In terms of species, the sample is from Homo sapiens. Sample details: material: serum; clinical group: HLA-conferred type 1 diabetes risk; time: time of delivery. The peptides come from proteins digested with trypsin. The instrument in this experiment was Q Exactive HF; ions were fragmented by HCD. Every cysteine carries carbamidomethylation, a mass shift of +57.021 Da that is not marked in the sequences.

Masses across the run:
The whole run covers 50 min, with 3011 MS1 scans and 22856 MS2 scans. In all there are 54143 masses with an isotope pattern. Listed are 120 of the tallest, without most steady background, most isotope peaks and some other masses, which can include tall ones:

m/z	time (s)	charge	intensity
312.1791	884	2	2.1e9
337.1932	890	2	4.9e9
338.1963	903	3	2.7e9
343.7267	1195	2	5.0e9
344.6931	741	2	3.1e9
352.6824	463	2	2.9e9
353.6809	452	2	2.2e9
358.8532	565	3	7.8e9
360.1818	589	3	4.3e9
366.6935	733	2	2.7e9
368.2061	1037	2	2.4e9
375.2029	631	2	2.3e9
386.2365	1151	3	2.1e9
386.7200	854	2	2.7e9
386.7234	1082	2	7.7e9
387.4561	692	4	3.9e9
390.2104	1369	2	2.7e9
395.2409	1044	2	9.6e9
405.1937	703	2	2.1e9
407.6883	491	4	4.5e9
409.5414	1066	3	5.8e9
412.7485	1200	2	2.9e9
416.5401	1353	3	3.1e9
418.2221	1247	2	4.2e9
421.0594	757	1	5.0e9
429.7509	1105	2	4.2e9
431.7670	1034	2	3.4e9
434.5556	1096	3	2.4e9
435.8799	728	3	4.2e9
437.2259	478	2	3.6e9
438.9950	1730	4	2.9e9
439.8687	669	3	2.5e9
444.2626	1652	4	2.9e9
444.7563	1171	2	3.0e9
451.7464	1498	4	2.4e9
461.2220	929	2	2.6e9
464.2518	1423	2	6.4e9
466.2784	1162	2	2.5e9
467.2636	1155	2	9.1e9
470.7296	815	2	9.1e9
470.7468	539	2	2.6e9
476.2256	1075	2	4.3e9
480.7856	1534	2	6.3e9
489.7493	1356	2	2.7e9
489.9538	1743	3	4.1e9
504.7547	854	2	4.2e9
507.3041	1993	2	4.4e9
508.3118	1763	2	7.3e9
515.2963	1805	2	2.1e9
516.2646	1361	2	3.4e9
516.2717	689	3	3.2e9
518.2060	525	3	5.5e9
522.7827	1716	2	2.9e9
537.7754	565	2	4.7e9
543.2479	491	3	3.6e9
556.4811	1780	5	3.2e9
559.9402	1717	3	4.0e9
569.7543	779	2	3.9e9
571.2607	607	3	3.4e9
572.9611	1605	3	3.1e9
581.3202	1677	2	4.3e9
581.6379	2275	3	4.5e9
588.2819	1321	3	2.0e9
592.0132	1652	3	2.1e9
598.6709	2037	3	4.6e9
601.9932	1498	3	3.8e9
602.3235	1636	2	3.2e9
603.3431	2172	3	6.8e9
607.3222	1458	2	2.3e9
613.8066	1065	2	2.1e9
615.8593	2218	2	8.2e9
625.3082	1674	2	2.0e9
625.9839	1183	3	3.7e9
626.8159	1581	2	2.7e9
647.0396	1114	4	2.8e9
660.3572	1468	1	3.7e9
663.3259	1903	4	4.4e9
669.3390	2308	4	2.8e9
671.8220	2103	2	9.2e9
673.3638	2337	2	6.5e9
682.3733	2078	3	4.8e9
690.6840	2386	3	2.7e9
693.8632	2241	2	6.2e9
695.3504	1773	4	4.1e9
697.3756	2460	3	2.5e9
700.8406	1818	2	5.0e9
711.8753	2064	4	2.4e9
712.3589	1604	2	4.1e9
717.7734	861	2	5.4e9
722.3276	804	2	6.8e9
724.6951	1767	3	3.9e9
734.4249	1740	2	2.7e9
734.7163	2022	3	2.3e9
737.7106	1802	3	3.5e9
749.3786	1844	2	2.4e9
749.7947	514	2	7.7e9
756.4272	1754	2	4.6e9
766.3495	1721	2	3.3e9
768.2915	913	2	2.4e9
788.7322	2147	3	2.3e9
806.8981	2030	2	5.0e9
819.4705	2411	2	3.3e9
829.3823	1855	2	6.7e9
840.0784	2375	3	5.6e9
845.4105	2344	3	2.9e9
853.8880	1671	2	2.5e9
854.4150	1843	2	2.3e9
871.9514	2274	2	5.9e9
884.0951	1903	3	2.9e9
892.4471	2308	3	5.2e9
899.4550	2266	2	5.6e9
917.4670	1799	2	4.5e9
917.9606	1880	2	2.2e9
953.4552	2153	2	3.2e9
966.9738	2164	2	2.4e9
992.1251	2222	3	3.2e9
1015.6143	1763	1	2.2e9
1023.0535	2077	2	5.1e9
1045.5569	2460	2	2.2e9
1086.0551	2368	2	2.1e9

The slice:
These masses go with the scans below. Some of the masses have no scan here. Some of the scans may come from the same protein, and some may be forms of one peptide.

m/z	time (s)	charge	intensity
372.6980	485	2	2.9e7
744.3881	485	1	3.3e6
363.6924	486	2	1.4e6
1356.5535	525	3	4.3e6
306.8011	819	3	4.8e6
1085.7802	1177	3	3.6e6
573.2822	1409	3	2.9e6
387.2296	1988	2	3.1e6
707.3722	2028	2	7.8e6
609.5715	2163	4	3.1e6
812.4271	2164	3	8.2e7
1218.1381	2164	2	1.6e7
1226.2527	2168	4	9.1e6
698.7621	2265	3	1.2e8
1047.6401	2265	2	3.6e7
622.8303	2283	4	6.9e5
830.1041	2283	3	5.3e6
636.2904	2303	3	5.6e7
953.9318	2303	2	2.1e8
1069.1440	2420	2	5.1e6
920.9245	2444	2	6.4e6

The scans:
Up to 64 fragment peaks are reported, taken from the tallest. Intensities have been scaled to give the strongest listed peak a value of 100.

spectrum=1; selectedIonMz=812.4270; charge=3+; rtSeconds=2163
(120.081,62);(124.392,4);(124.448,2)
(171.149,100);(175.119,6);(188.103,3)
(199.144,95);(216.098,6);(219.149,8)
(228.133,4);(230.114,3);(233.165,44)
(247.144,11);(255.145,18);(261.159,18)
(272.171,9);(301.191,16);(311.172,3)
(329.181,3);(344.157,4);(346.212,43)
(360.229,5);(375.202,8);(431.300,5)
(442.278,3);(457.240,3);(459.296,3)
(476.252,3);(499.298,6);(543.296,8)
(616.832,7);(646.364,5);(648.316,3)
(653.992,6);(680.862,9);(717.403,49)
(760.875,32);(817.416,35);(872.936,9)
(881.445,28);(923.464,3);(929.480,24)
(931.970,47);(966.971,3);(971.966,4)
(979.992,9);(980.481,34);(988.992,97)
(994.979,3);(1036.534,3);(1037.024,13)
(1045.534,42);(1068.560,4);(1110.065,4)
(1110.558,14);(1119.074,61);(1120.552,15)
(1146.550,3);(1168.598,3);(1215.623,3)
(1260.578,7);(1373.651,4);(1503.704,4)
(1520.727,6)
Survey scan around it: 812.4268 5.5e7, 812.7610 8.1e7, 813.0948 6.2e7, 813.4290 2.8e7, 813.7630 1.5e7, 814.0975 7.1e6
Peaks accounted for:
175.119 y1
272.171 y2
442.278 y4
499.298 y5
646.364 y6
717.403 y7
929.480 y9
543.296 y10²⁺
616.832 y11²⁺
680.862 y12²⁺
760.875 y13²⁺
817.416 y14²⁺
881.445 y15²⁺
931.970 y16²⁺
988.992 y17²⁺
1045.534 y18²⁺
1119.074 y19²⁺
1168.598 y20²⁺
199.144 b2
346.212 b3
459.296 b4
255.145 y2-NH3
1068.560 y10-NH3
1215.623 y11-NH3
1503.704 y13-NH3
872.936 y15-NH3²⁺
923.464 y16-NH3²⁺
979.992 y17-H2O²⁺
980.481 y17-NH3²⁺
1036.534 y18-H2O²⁺
1037.024 y18-NH3²⁺
1110.065 y19-H2O²⁺
1110.558 y19-NH3²⁺
171.149 a2
431.300 a4
188.103 NT-CO internal
216.098 NT internal
219.149 VF-CO internal
228.133 LN internal
230.114 TQ internal
233.165 FL-CO internal
247.144 VF internal
261.159 FL internal
311.172 LNT-H2O internal
329.181 LNT internal
344.157 NTQ internal
360.229 VFL internal
375.202 FLN internal
457.240 LNTQ internal
476.252 FLNT internal
120.081 imm(F)
Assignment: VVFLNTQLCQFRPDAFGGLPR
Conf.: 99%
Source protein: Carboxypeptidase N subunit 2 (CPN2, P22792)

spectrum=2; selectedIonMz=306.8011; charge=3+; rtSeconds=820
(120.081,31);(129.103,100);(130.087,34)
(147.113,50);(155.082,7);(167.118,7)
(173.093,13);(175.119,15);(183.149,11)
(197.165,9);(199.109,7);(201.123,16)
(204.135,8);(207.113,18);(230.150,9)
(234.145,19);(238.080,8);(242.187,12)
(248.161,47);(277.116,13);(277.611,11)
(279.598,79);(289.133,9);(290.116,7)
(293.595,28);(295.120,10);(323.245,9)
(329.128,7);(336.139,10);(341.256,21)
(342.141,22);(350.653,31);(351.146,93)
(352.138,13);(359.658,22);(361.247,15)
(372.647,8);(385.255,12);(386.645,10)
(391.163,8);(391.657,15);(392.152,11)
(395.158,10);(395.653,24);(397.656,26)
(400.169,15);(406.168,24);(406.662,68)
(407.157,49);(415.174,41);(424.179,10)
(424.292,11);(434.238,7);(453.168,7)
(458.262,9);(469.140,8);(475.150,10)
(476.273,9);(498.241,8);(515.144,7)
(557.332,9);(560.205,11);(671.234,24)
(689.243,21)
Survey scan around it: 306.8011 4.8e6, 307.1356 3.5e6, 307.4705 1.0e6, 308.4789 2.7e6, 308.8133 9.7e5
Peaks accounted for: no ion series assigned
Assignment: no confident match

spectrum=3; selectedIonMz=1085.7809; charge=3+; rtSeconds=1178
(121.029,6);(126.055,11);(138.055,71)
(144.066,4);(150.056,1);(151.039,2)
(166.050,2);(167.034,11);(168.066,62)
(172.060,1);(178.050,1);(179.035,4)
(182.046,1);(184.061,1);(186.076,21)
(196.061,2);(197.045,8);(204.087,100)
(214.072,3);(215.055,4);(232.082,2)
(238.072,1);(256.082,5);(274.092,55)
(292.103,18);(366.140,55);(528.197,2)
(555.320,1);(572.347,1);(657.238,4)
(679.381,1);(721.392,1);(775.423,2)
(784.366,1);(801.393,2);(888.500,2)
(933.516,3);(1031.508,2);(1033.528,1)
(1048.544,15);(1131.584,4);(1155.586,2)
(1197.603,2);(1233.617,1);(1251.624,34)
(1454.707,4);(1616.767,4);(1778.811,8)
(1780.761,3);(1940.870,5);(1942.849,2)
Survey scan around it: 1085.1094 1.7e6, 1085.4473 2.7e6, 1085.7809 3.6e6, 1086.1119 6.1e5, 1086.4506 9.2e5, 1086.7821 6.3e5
Peaks accounted for:
572.347 y5
801.393 b8
555.320 y5-NH3
784.366 b8-NH3
138.055 HexNAc fragment oxonium
144.066 HexNAc fragment oxonium
168.066 HexNAc-2H2O oxonium
186.076 HexNAc-H2O oxonium
204.087 HexNAc oxonium
274.092 NeuAc-H2O oxonium
292.103 NeuAc oxonium
366.140 HexHexNAc oxonium
528.197 Hex2HexNAc oxonium
657.238 HexHexNAcNeuAc oxonium
1048.544 Y0
1251.624 Y1
1454.707 Y2
1616.767 Y3
1778.811 Y4
1940.870 Y5
Assignment: AFGSNPN[Glycan:HexNAc4Hex5NeuAc2]LTK isolated at M+2
Conf.: 90%
Source protein: Carboxypeptidase N subunit 2 (CPN2, P22792)

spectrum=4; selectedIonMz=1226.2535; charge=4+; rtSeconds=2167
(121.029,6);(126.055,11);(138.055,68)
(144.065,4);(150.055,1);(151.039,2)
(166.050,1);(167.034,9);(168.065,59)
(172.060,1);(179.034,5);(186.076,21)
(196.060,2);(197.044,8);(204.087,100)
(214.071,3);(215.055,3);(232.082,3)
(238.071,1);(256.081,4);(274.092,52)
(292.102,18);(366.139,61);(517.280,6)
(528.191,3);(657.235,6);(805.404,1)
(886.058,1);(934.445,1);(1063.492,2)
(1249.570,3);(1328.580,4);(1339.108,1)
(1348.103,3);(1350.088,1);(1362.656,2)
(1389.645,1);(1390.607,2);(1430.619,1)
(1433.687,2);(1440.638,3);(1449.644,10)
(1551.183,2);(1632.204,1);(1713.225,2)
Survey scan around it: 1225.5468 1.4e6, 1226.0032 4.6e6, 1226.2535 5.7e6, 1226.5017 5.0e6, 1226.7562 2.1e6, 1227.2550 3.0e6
Peaks accounted for:
517.280 y4
805.404 y6
934.445 y7
1063.492 y8
1249.570 y9
1362.656 y10
1433.687 y11
138.055 HexNAc fragment oxonium
144.065 HexNAc fragment oxonium
168.065 HexNAc-2H2O oxonium
186.076 HexNAc-H2O oxonium
204.087 HexNAc oxonium
274.092 NeuAc-H2O oxonium
292.102 NeuAc oxonium
366.139 HexHexNAc oxonium
528.191 Hex2HexNAc oxonium
657.235 HexHexNAcNeuAc oxonium
1348.103 Y0²⁺
1449.644 Y1²⁺
1551.183 Y2²⁺
1632.204 Y3²⁺
1713.225 Y4²⁺
Assignment: ELPGVCN[Glycan:HexNAc4Hex5NeuAc2]ETMMALWEECKPCLK isolated at M+2
Conf.: 90%
Source protein: Clusterin (CLU, P10909)

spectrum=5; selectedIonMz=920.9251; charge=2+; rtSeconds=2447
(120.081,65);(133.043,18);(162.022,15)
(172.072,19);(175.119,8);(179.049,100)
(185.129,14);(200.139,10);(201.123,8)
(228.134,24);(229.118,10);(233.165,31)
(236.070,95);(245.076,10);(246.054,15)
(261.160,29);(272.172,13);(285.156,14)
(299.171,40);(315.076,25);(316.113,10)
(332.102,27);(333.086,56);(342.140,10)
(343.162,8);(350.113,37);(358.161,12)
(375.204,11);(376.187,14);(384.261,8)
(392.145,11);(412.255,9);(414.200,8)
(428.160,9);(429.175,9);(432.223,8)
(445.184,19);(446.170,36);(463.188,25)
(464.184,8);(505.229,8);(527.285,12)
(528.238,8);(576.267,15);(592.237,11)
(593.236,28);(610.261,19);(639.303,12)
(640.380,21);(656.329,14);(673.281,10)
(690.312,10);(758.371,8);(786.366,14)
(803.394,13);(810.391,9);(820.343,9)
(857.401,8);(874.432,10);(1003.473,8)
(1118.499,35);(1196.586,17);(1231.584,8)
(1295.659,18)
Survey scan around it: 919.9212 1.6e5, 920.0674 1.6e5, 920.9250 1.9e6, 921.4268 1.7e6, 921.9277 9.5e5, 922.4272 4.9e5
Peaks accounted for:
179.049 y1
236.070 y2
350.113 y3
610.261 y5
185.129 b2
299.171 b3
412.255 b4
527.285 b5
656.329 b6
803.394 b7
874.432 b8
1003.473 b9
1118.499 b10
1231.584 b11
332.102 y3-H2O
333.086 y3-NH3
445.184 y4-H2O
446.170 y4-NH3
593.236 y5-NH3
639.303 b6-NH3
786.366 b7-NH3
857.401 b8-NH3
384.261 a4
172.072 NG internal
200.139 NL-CO internal
201.123 LD-CO internal
228.134 NL internal
229.118 LD internal
233.165 IF-CO internal
245.076 DE internal
261.160 IF internal
285.156 LNG internal
316.113 AED internal
343.162 NLD internal
358.161 LDE internal
375.204 FLN internal
376.187 DIF internal
392.145 DEF internal
414.200 ANLD internal
432.223 FLNG internal
505.229 LDEF internal
120.081 imm(F)
133.043 imm(C(cam))
Assignment: LANLDEFAEDIFLNGC
Conf.: 99%
Source protein: Complement C5 (C5, P01031)

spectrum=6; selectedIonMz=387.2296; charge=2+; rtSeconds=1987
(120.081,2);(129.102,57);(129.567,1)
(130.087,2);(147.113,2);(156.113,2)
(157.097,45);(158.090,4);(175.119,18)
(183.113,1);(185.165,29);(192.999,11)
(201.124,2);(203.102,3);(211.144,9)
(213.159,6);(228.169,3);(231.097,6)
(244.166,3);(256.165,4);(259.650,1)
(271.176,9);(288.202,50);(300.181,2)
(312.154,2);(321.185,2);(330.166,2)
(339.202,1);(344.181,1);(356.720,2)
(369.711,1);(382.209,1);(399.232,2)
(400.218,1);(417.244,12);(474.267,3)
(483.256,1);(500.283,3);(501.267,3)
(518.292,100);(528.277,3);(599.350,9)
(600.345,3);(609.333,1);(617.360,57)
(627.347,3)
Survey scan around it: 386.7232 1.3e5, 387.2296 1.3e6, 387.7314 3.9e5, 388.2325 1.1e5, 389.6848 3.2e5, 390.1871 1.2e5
Peaks accounted for:
175.119 y1
288.202 y2
417.244 y3
474.267 y4
201.124 b2
158.090 y1-NH3
271.176 y2-NH3
399.232 y3-H2O
400.218 y3-NH3
183.113 b2-H2O
339.202 b4-H2O
Assignment: ISVGELR
Conf.: 75%
Also possible: SIVGEIR [5%]

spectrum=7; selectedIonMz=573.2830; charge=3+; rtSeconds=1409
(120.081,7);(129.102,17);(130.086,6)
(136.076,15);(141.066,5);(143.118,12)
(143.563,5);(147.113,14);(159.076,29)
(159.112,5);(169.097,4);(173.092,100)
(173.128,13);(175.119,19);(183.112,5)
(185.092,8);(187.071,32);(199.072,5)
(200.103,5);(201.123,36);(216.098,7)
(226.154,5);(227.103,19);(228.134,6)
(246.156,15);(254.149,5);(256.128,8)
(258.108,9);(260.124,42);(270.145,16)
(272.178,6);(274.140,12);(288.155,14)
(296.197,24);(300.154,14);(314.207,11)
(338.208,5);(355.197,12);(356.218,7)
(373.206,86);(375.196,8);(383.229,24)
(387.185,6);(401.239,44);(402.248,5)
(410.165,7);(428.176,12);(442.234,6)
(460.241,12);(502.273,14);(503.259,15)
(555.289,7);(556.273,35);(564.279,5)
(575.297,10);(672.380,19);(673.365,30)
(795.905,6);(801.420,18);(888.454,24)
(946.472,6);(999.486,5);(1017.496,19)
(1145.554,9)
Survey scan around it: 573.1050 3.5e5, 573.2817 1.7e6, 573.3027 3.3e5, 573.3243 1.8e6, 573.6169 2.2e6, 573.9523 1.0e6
Peaks accounted for:
175.119 y1
246.156 y2
375.196 y3
503.259 y4
673.365 y6
801.420 y7
888.454 y8
1017.496 y9
1145.554 y10
187.071 b2
300.154 b3
387.185 b4
999.486 y9-H2O
564.279 y10-H2O²⁺
159.076 a2
256.128 SSV-H2O internal
270.145 LSS-H2O internal
274.140 SSV internal
288.155 LSS internal
Assignment: DALSSVQESQVAQQ[Deamidated]AR
Conf.: 80%
Also possible: DALSSVQESQ[Deamidated]VAQQAR [15%]
Source protein: Apolipoprotein C-III (APOC3, P02656)

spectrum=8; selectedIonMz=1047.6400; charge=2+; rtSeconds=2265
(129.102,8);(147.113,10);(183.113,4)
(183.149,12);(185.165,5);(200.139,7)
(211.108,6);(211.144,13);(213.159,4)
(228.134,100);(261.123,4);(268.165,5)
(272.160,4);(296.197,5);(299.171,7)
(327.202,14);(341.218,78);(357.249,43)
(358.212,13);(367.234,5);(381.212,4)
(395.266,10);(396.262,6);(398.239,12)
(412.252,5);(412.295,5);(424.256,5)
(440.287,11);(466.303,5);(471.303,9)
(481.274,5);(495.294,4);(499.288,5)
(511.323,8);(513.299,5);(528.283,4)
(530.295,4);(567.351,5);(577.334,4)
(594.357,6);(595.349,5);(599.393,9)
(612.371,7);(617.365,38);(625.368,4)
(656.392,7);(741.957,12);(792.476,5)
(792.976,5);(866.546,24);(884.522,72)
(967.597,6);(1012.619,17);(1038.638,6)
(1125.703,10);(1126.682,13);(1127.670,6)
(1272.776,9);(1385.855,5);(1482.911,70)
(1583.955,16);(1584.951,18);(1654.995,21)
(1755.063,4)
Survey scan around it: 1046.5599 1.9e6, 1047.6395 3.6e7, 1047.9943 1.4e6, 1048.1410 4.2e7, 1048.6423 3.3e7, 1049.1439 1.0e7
Peaks accounted for:
147.113 y1
357.249 y3
617.365 y5
884.522 y8
1012.619 y9
1125.703 y10
1272.776 y11
1385.855 y12
1482.911 y13
741.957 y13²⁺
1583.955 y14
792.476 y14²⁺
1654.995 y15
228.134 b2
341.218 b3
440.287 b4
511.323 b5
612.371 b6
129.102 y1-H2O
211.108 b2-NH3
594.357 b6-H2O
595.349 b6-NH3
200.139 a2
412.295 a4
1038.638 prec-H2O²⁺
183.149 PL-CO internal
185.165 LV-CO internal
211.144 PL internal
213.159 LV internal
261.123 PY internal
268.165 PGI internal
272.160 VAT internal
327.202 NLV internal
358.212 PLF internal
396.262 LKPG internal
398.239 NLVA internal
528.283 PGIPY internal
599.393 PLFLK internal
792.976 y14²⁺+i
1584.951 y14+i
Assignment: LNLVATPLFLKPGIPYPIK
Conf.: 99%
Source protein: Complement C5 (C5, P01031)

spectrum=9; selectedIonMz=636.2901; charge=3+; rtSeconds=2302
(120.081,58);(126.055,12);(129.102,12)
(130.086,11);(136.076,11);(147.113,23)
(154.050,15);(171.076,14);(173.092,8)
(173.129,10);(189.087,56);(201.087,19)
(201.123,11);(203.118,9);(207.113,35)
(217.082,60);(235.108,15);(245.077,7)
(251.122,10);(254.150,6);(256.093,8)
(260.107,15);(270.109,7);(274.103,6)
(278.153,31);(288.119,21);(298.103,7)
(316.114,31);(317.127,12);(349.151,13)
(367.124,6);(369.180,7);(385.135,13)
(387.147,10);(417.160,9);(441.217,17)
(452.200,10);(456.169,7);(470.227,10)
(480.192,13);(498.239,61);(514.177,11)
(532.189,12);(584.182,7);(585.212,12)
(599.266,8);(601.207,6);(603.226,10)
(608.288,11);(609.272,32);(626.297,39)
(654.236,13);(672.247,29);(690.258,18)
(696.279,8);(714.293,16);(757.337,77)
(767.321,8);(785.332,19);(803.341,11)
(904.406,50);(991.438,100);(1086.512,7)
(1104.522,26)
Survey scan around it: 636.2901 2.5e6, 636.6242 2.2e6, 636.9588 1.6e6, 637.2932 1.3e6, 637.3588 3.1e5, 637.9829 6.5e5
Peaks accounted for:
147.113 y1
278.153 y2
441.217 y3
498.239 y4
626.297 y5
757.337 y6
904.406 y7
991.438 y8
1104.522 y9
217.082 b2
288.119 b3
417.160 b4
532.189 b5
603.226 b6
690.258 b7
803.341 b8
129.102 y1-H2O
130.086 y1-NH3
609.272 y5-NH3
1086.512 y9-H2O
270.109 b3-H2O
514.177 b5-H2O
585.212 b6-H2O
672.247 b7-H2O
785.332 b8-H2O
189.087 a2
173.092 EA-CO internal
173.129 SL-CO internal
201.087 EA internal
201.123 SL internal
207.113 SF-CO internal
235.108 SF internal
245.077 ED internal
256.093 DAS-H2O internal
260.107 MQ internal
274.103 DAS internal
298.103 AED-H2O internal
316.114 AED internal
317.127 MQG internal
349.151 QGY internal
480.192 MQGY internal
120.081 imm(F)
136.076 imm(Y)
Assignment: SEAEDASLLSFMQGYMK
Conf.: 99%
Source protein: Apolipoprotein C-III (APOC3, P02656)

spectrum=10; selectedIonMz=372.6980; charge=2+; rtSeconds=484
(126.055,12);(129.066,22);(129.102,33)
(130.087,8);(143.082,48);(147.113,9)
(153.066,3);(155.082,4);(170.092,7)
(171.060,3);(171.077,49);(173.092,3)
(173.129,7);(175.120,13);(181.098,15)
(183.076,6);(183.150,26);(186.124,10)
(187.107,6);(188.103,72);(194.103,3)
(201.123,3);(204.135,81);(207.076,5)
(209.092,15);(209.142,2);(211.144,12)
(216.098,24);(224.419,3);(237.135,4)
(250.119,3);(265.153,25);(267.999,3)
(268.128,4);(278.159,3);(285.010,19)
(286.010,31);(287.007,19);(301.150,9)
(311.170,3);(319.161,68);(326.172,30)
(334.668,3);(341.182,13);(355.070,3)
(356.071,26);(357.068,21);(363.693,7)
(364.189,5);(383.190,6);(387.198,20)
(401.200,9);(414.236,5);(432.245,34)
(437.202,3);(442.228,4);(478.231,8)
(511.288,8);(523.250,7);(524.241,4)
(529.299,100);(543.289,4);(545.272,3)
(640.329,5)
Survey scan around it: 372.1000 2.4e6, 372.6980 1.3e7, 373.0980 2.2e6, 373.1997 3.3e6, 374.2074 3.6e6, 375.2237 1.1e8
Peaks accounted for:
147.113 y1
204.135 y2
319.161 y3
432.245 y4
529.299 y5
265.153 y5²⁺
216.098 b2
129.102 y1-H2O
130.087 y1-NH3
186.124 y2-H2O
187.107 y2-NH3
301.150 y3-H2O
414.236 y4-H2O
511.288 y5-H2O
523.250 b5-H2O
524.241 b5-NH3
188.103 a2
363.693 prec-H2O²⁺
364.189 prec-NH3²⁺
183.150 PI-CO internal
211.144 PI internal
326.172 PID internal
383.190 PIDG internal
Assignment: NTPIDGK
Conf.: 98%
Source protein: Complement component C8 beta chain (C8B, P07358)

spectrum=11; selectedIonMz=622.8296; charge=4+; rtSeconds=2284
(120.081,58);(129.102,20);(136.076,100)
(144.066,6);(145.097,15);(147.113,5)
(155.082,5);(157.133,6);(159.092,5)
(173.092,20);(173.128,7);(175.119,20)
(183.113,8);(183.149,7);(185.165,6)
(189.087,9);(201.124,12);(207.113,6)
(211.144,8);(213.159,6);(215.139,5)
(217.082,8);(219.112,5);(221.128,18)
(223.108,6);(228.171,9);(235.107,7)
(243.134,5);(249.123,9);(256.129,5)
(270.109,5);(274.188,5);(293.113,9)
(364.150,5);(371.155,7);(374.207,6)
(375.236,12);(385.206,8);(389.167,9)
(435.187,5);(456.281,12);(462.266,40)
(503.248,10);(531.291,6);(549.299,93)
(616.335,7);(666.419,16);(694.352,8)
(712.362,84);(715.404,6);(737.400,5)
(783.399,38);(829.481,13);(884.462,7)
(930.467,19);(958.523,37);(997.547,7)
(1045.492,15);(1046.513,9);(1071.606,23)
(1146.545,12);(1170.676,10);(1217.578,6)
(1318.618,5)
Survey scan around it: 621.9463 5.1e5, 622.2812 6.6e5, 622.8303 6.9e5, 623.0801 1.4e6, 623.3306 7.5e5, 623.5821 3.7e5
Peaks accounted for:
175.119 y1
274.188 y2
375.236 y3
462.266 y4
549.299 y5
712.362 y6
783.399 y7
930.467 y8
1045.492 y9
1146.545 y10
1217.578 y11
1318.618 y12
228.171 b2
456.281 b4
666.419 b6
829.481 b7
958.523 b8
1071.606 b9
1170.676 b10
531.291 y5-H2O
694.352 y6-H2O
211.144 b2-NH3
145.097 TA-CO internal
155.082 TA-H2O internal
173.092 TA internal
173.128 VT-CO internal
183.113 VT-H2O internal
185.165 LV-CO internal
189.087 ST internal
201.124 VT internal
207.113 AY-CO internal
213.159 LV internal
215.139 EL-CO internal
217.082 TD internal
219.112 FA internal
235.107 AY internal
243.134 EL internal
293.113 YE internal
364.150 TDF internal
374.207 PLY internal
389.167 TATD internal
435.187 ATDF internal
503.248 EPLY internal
616.335 PLYEL internal
715.404 PLYELV internal
120.081 imm(F)
136.076 imm(Y)
Assignment: VKVEPLYELVTATDFAYSSTVR
Conf.: 99%
Source protein: Complement component C8 beta chain (C8B, P07358)

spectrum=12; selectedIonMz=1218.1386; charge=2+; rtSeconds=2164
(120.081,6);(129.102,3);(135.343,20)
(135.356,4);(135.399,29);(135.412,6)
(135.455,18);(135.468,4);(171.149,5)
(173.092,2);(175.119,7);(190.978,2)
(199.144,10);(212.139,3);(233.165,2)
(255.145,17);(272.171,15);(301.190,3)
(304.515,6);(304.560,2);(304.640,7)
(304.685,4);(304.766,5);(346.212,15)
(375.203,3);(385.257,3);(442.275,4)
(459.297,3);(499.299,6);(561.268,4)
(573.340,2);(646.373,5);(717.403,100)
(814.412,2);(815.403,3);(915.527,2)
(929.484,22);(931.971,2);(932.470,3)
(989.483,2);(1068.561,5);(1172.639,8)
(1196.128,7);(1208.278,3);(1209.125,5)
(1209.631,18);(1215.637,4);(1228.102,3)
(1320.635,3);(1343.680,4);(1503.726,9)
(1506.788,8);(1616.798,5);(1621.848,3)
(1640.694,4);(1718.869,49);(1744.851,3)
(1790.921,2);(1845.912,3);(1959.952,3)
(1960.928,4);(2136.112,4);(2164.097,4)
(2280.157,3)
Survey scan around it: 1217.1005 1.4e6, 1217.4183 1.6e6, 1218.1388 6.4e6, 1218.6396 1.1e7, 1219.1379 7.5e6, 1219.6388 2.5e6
The same neutral mass as scan 1, in a different charge state and at about the same time. The peaks in common include that scan's y1, y2, y4, y5, y6, y7, y9 and y16²⁺.
Peaks accounted for:
175.119 y1
272.171 y2
385.257 y3
442.275 y4
499.299 y5
646.373 y6
717.403 y7
929.484 y9
931.971 y16²⁺
199.144 b2
346.212 b3
459.297 b4
573.340 b5
915.527 b8
1506.788 b12
1718.869 b14
2164.097 b19
255.145 y2-NH3
815.403 y8-NH3
1068.561 y10-NH3
1215.637 y11-NH3
1343.680 y12-NH3
1503.726 y13-NH3
1616.798 y14-NH3
1744.851 y15-NH3
1845.912 y16-NH3
1959.952 y17-NH3
171.149 a2
2136.112 a19
1209.125 prec-H2O²⁺
1209.631 prec-NH3²⁺
375.203 FLN internal
120.081 imm(F)
932.470 y16²⁺+i
Assignment: VVFLNTQLCQFRPDAFGGLPR
Conf.: 99%
Source protein: Carboxypeptidase N subunit 2 (CPN2, P22792)

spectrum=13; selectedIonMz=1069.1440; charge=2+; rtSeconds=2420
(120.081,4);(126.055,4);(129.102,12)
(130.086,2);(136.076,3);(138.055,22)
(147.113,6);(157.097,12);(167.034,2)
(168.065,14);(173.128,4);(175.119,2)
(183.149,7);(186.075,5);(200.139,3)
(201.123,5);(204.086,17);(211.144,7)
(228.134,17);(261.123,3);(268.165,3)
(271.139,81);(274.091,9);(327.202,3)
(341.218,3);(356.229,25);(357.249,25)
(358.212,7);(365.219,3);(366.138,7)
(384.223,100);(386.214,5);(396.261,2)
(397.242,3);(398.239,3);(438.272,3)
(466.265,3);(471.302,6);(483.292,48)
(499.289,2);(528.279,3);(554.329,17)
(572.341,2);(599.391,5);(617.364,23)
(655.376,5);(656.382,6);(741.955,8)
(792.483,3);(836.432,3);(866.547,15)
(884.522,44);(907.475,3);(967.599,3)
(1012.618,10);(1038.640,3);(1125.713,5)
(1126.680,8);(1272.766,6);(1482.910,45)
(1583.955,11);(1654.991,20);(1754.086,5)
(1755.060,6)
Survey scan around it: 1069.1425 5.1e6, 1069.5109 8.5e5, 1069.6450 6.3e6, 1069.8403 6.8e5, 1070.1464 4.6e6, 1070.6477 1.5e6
Compared with scan 8, the neutral mass is about 43.01 Da heavier. The peaks in common include that scan's y8, y9, y11, y13, y13²⁺, y14, y14²⁺ and y15. Shifted by that mass: that scan's b2 to 271.139, b3 to 384.223, b4 to 483.292, b5 to 554.329, b6 to 655.376.
Peaks accounted for:
147.113 y1
357.249 y3
617.364 y5
884.522 y8
1012.618 y9
1272.766 y11
1482.910 y13
741.955 y13²⁺
1583.955 y14
792.483 y14²⁺
1654.991 y15
157.097 b1
271.139 b2
384.223 b3
483.292 b4
554.329 b5
655.376 b6
130.086 y1-NH3
466.265 b4-NH3
129.102 a1
356.229 a3
183.149 PL-CO internal
200.139 NL-CO internal
211.144 PL internal
228.134 NL internal
261.123 PY internal
268.165 PGI internal
327.202 NLV internal
358.212 PLF internal
365.219 PGIP internal
396.261 LKPG internal
398.239 NLVA internal
528.279 PGIPY internal
599.391 PLFLK internal
120.081 imm(F)
136.076 imm(Y)
Assignment: [Carbamyl]-LNLVATPLFLKPGIPYPIK
Conf.: 90%
Source protein: Complement C5 (C5, P01031)

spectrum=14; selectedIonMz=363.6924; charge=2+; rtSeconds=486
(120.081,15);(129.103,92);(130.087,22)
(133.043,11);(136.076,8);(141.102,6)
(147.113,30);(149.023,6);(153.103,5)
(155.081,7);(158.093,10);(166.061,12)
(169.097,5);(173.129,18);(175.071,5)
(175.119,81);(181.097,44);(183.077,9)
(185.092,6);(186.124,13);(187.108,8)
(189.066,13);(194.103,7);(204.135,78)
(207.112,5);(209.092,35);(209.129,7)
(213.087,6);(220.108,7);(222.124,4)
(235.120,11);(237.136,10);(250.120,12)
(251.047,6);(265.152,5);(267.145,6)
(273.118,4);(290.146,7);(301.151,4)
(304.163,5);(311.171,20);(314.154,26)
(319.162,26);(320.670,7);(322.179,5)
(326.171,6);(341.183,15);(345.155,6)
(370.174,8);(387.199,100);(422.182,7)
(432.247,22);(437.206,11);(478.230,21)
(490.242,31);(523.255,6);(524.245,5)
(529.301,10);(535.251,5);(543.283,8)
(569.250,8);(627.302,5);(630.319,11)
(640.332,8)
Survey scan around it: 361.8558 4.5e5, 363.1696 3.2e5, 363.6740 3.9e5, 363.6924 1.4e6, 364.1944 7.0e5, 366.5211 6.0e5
Against scan 10, the neutral mass is about 18.01 Da lighter. The peaks in common include scan 10's y1, y2, y3, y4, y5 and y5²⁺.
Peaks accounted for:
147.113 y1
204.135 y2
319.162 y3
432.247 y4
529.301 y5
265.152 y5²⁺
523.255 b5
129.103 y1-H2O
130.087 y1-NH3
186.124 y2-H2O
187.108 y2-NH3
301.151 y3-H2O
267.145 a3
326.171 PID internal
Assignment: NT[Dehydrated]PIDGK
Conf.: 90%
Source protein: Complement component C8 beta chain (C8B, P07358)

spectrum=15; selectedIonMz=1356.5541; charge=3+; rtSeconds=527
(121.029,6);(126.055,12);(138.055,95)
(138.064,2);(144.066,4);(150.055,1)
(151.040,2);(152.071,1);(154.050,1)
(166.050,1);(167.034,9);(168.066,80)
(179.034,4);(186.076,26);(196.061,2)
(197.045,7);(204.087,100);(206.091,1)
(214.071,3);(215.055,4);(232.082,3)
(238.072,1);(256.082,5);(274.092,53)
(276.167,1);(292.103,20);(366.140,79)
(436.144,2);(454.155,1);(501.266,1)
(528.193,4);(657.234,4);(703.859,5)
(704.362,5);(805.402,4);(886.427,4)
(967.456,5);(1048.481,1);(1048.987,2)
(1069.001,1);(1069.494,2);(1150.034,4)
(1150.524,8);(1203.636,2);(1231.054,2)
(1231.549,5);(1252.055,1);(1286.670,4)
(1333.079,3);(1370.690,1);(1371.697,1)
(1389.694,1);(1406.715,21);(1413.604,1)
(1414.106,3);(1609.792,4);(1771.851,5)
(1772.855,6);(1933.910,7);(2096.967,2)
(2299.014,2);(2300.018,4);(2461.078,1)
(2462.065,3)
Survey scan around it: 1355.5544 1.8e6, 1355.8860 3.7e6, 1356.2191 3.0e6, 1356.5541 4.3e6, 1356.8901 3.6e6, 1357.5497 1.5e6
Peaks accounted for:
276.167 y2
501.266 b4
138.055 HexNAc fragment oxonium
144.066 HexNAc fragment oxonium
168.066 HexNAc-2H2O oxonium
186.076 HexNAc-H2O oxonium
204.087 HexNAc oxonium
366.140 HexHexNAc oxonium
528.193 Hex2HexNAc oxonium
703.859 Y1²⁺
805.402 Y2²⁺
886.427 Y3²⁺
967.456 Y4²⁺
1048.481 Y5²⁺
1203.636 Y0
1406.715 Y1
1609.792 Y2
1771.851 Y3
1933.910 Y4
704.362 Y1²⁺+i
1048.987 Y5²⁺+i
1772.855 Y3+i
Assignment: KKEDALNETR plus an N-glycan near 2864 Da; its composition is open
Conf.: 90%
Source protein: Clusterin (CLU, P10909)

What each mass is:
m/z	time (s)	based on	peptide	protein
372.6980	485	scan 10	NTPIDGK	C8B
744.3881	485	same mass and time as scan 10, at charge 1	NTPIDGK	C8B
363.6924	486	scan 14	NT[Dehydrated]PIDGK	C8B
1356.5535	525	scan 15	KKEDALNETR plus an N-glycan near 2864 Da; its composition is open	CLU
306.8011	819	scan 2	not assigned	-
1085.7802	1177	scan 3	AFGSNPN[Glycan:HexNAc4Hex5NeuAc2]LTK isolated at M+2	CPN2
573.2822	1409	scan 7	DALSSVQESQVAQQ[Deamidated]AR (site uncertain)	APOC3
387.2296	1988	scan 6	ISVGELR (uncertain)	-
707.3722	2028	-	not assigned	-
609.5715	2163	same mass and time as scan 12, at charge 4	VVFLNTQLCQFRPDAFGGLPR	CPN2
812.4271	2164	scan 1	VVFLNTQLCQFRPDAFGGLPR	CPN2
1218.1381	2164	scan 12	VVFLNTQLCQFRPDAFGGLPR	CPN2
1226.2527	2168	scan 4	ELPGVCN[Glycan:HexNAc4Hex5NeuAc2]ETMMALWEECKPCLK isolated at M+2	CLU
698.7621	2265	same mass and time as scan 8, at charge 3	LNLVATPLFLKPGIPYPIK	C5
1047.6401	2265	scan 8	LNLVATPLFLKPGIPYPIK	C5
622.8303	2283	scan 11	VKVEPLYELVTATDFAYSSTVR	C8B
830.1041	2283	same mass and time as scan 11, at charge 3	VKVEPLYELVTATDFAYSSTVR	C8B
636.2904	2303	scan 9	SEAEDASLLSFMQGYMK	APOC3
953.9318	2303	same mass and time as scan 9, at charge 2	SEAEDASLLSFMQGYMK	APOC3
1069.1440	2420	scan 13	[Carbamyl]-LNLVATPLFLKPGIPYPIK	C5
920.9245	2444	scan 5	LANLDEFAEDIFLNGC	C5

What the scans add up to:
- Scans 1, 3 and 12: 2 peptides of Carboxypeptidase N subunit 2 (CPN2, P22792). These scans cover residues 68-98 of its 545 residues.
- Scans 4 and 15: 2 peptides of Clusterin (CLU, P10909). These scans cover residues 80-89 and 97-118 of its 449 residues.
- Scans 5, 8 and 13: 2 peptides of Complement C5 (C5, P01031). These scans cover residues 354-372 and 1661-1676 of its 1676 residues.
- Scans 7 and 9: 2 peptides of Apolipoprotein C-III (APOC3, P02656). These scans cover residues 21-37 and 45-60 of its 99 residues.
- Scans 10, 11 and 14: 2 peptides of Complement component C8 beta chain (C8B, P07358). These scans cover residues 465-486 and 541-547 of its 591 residues.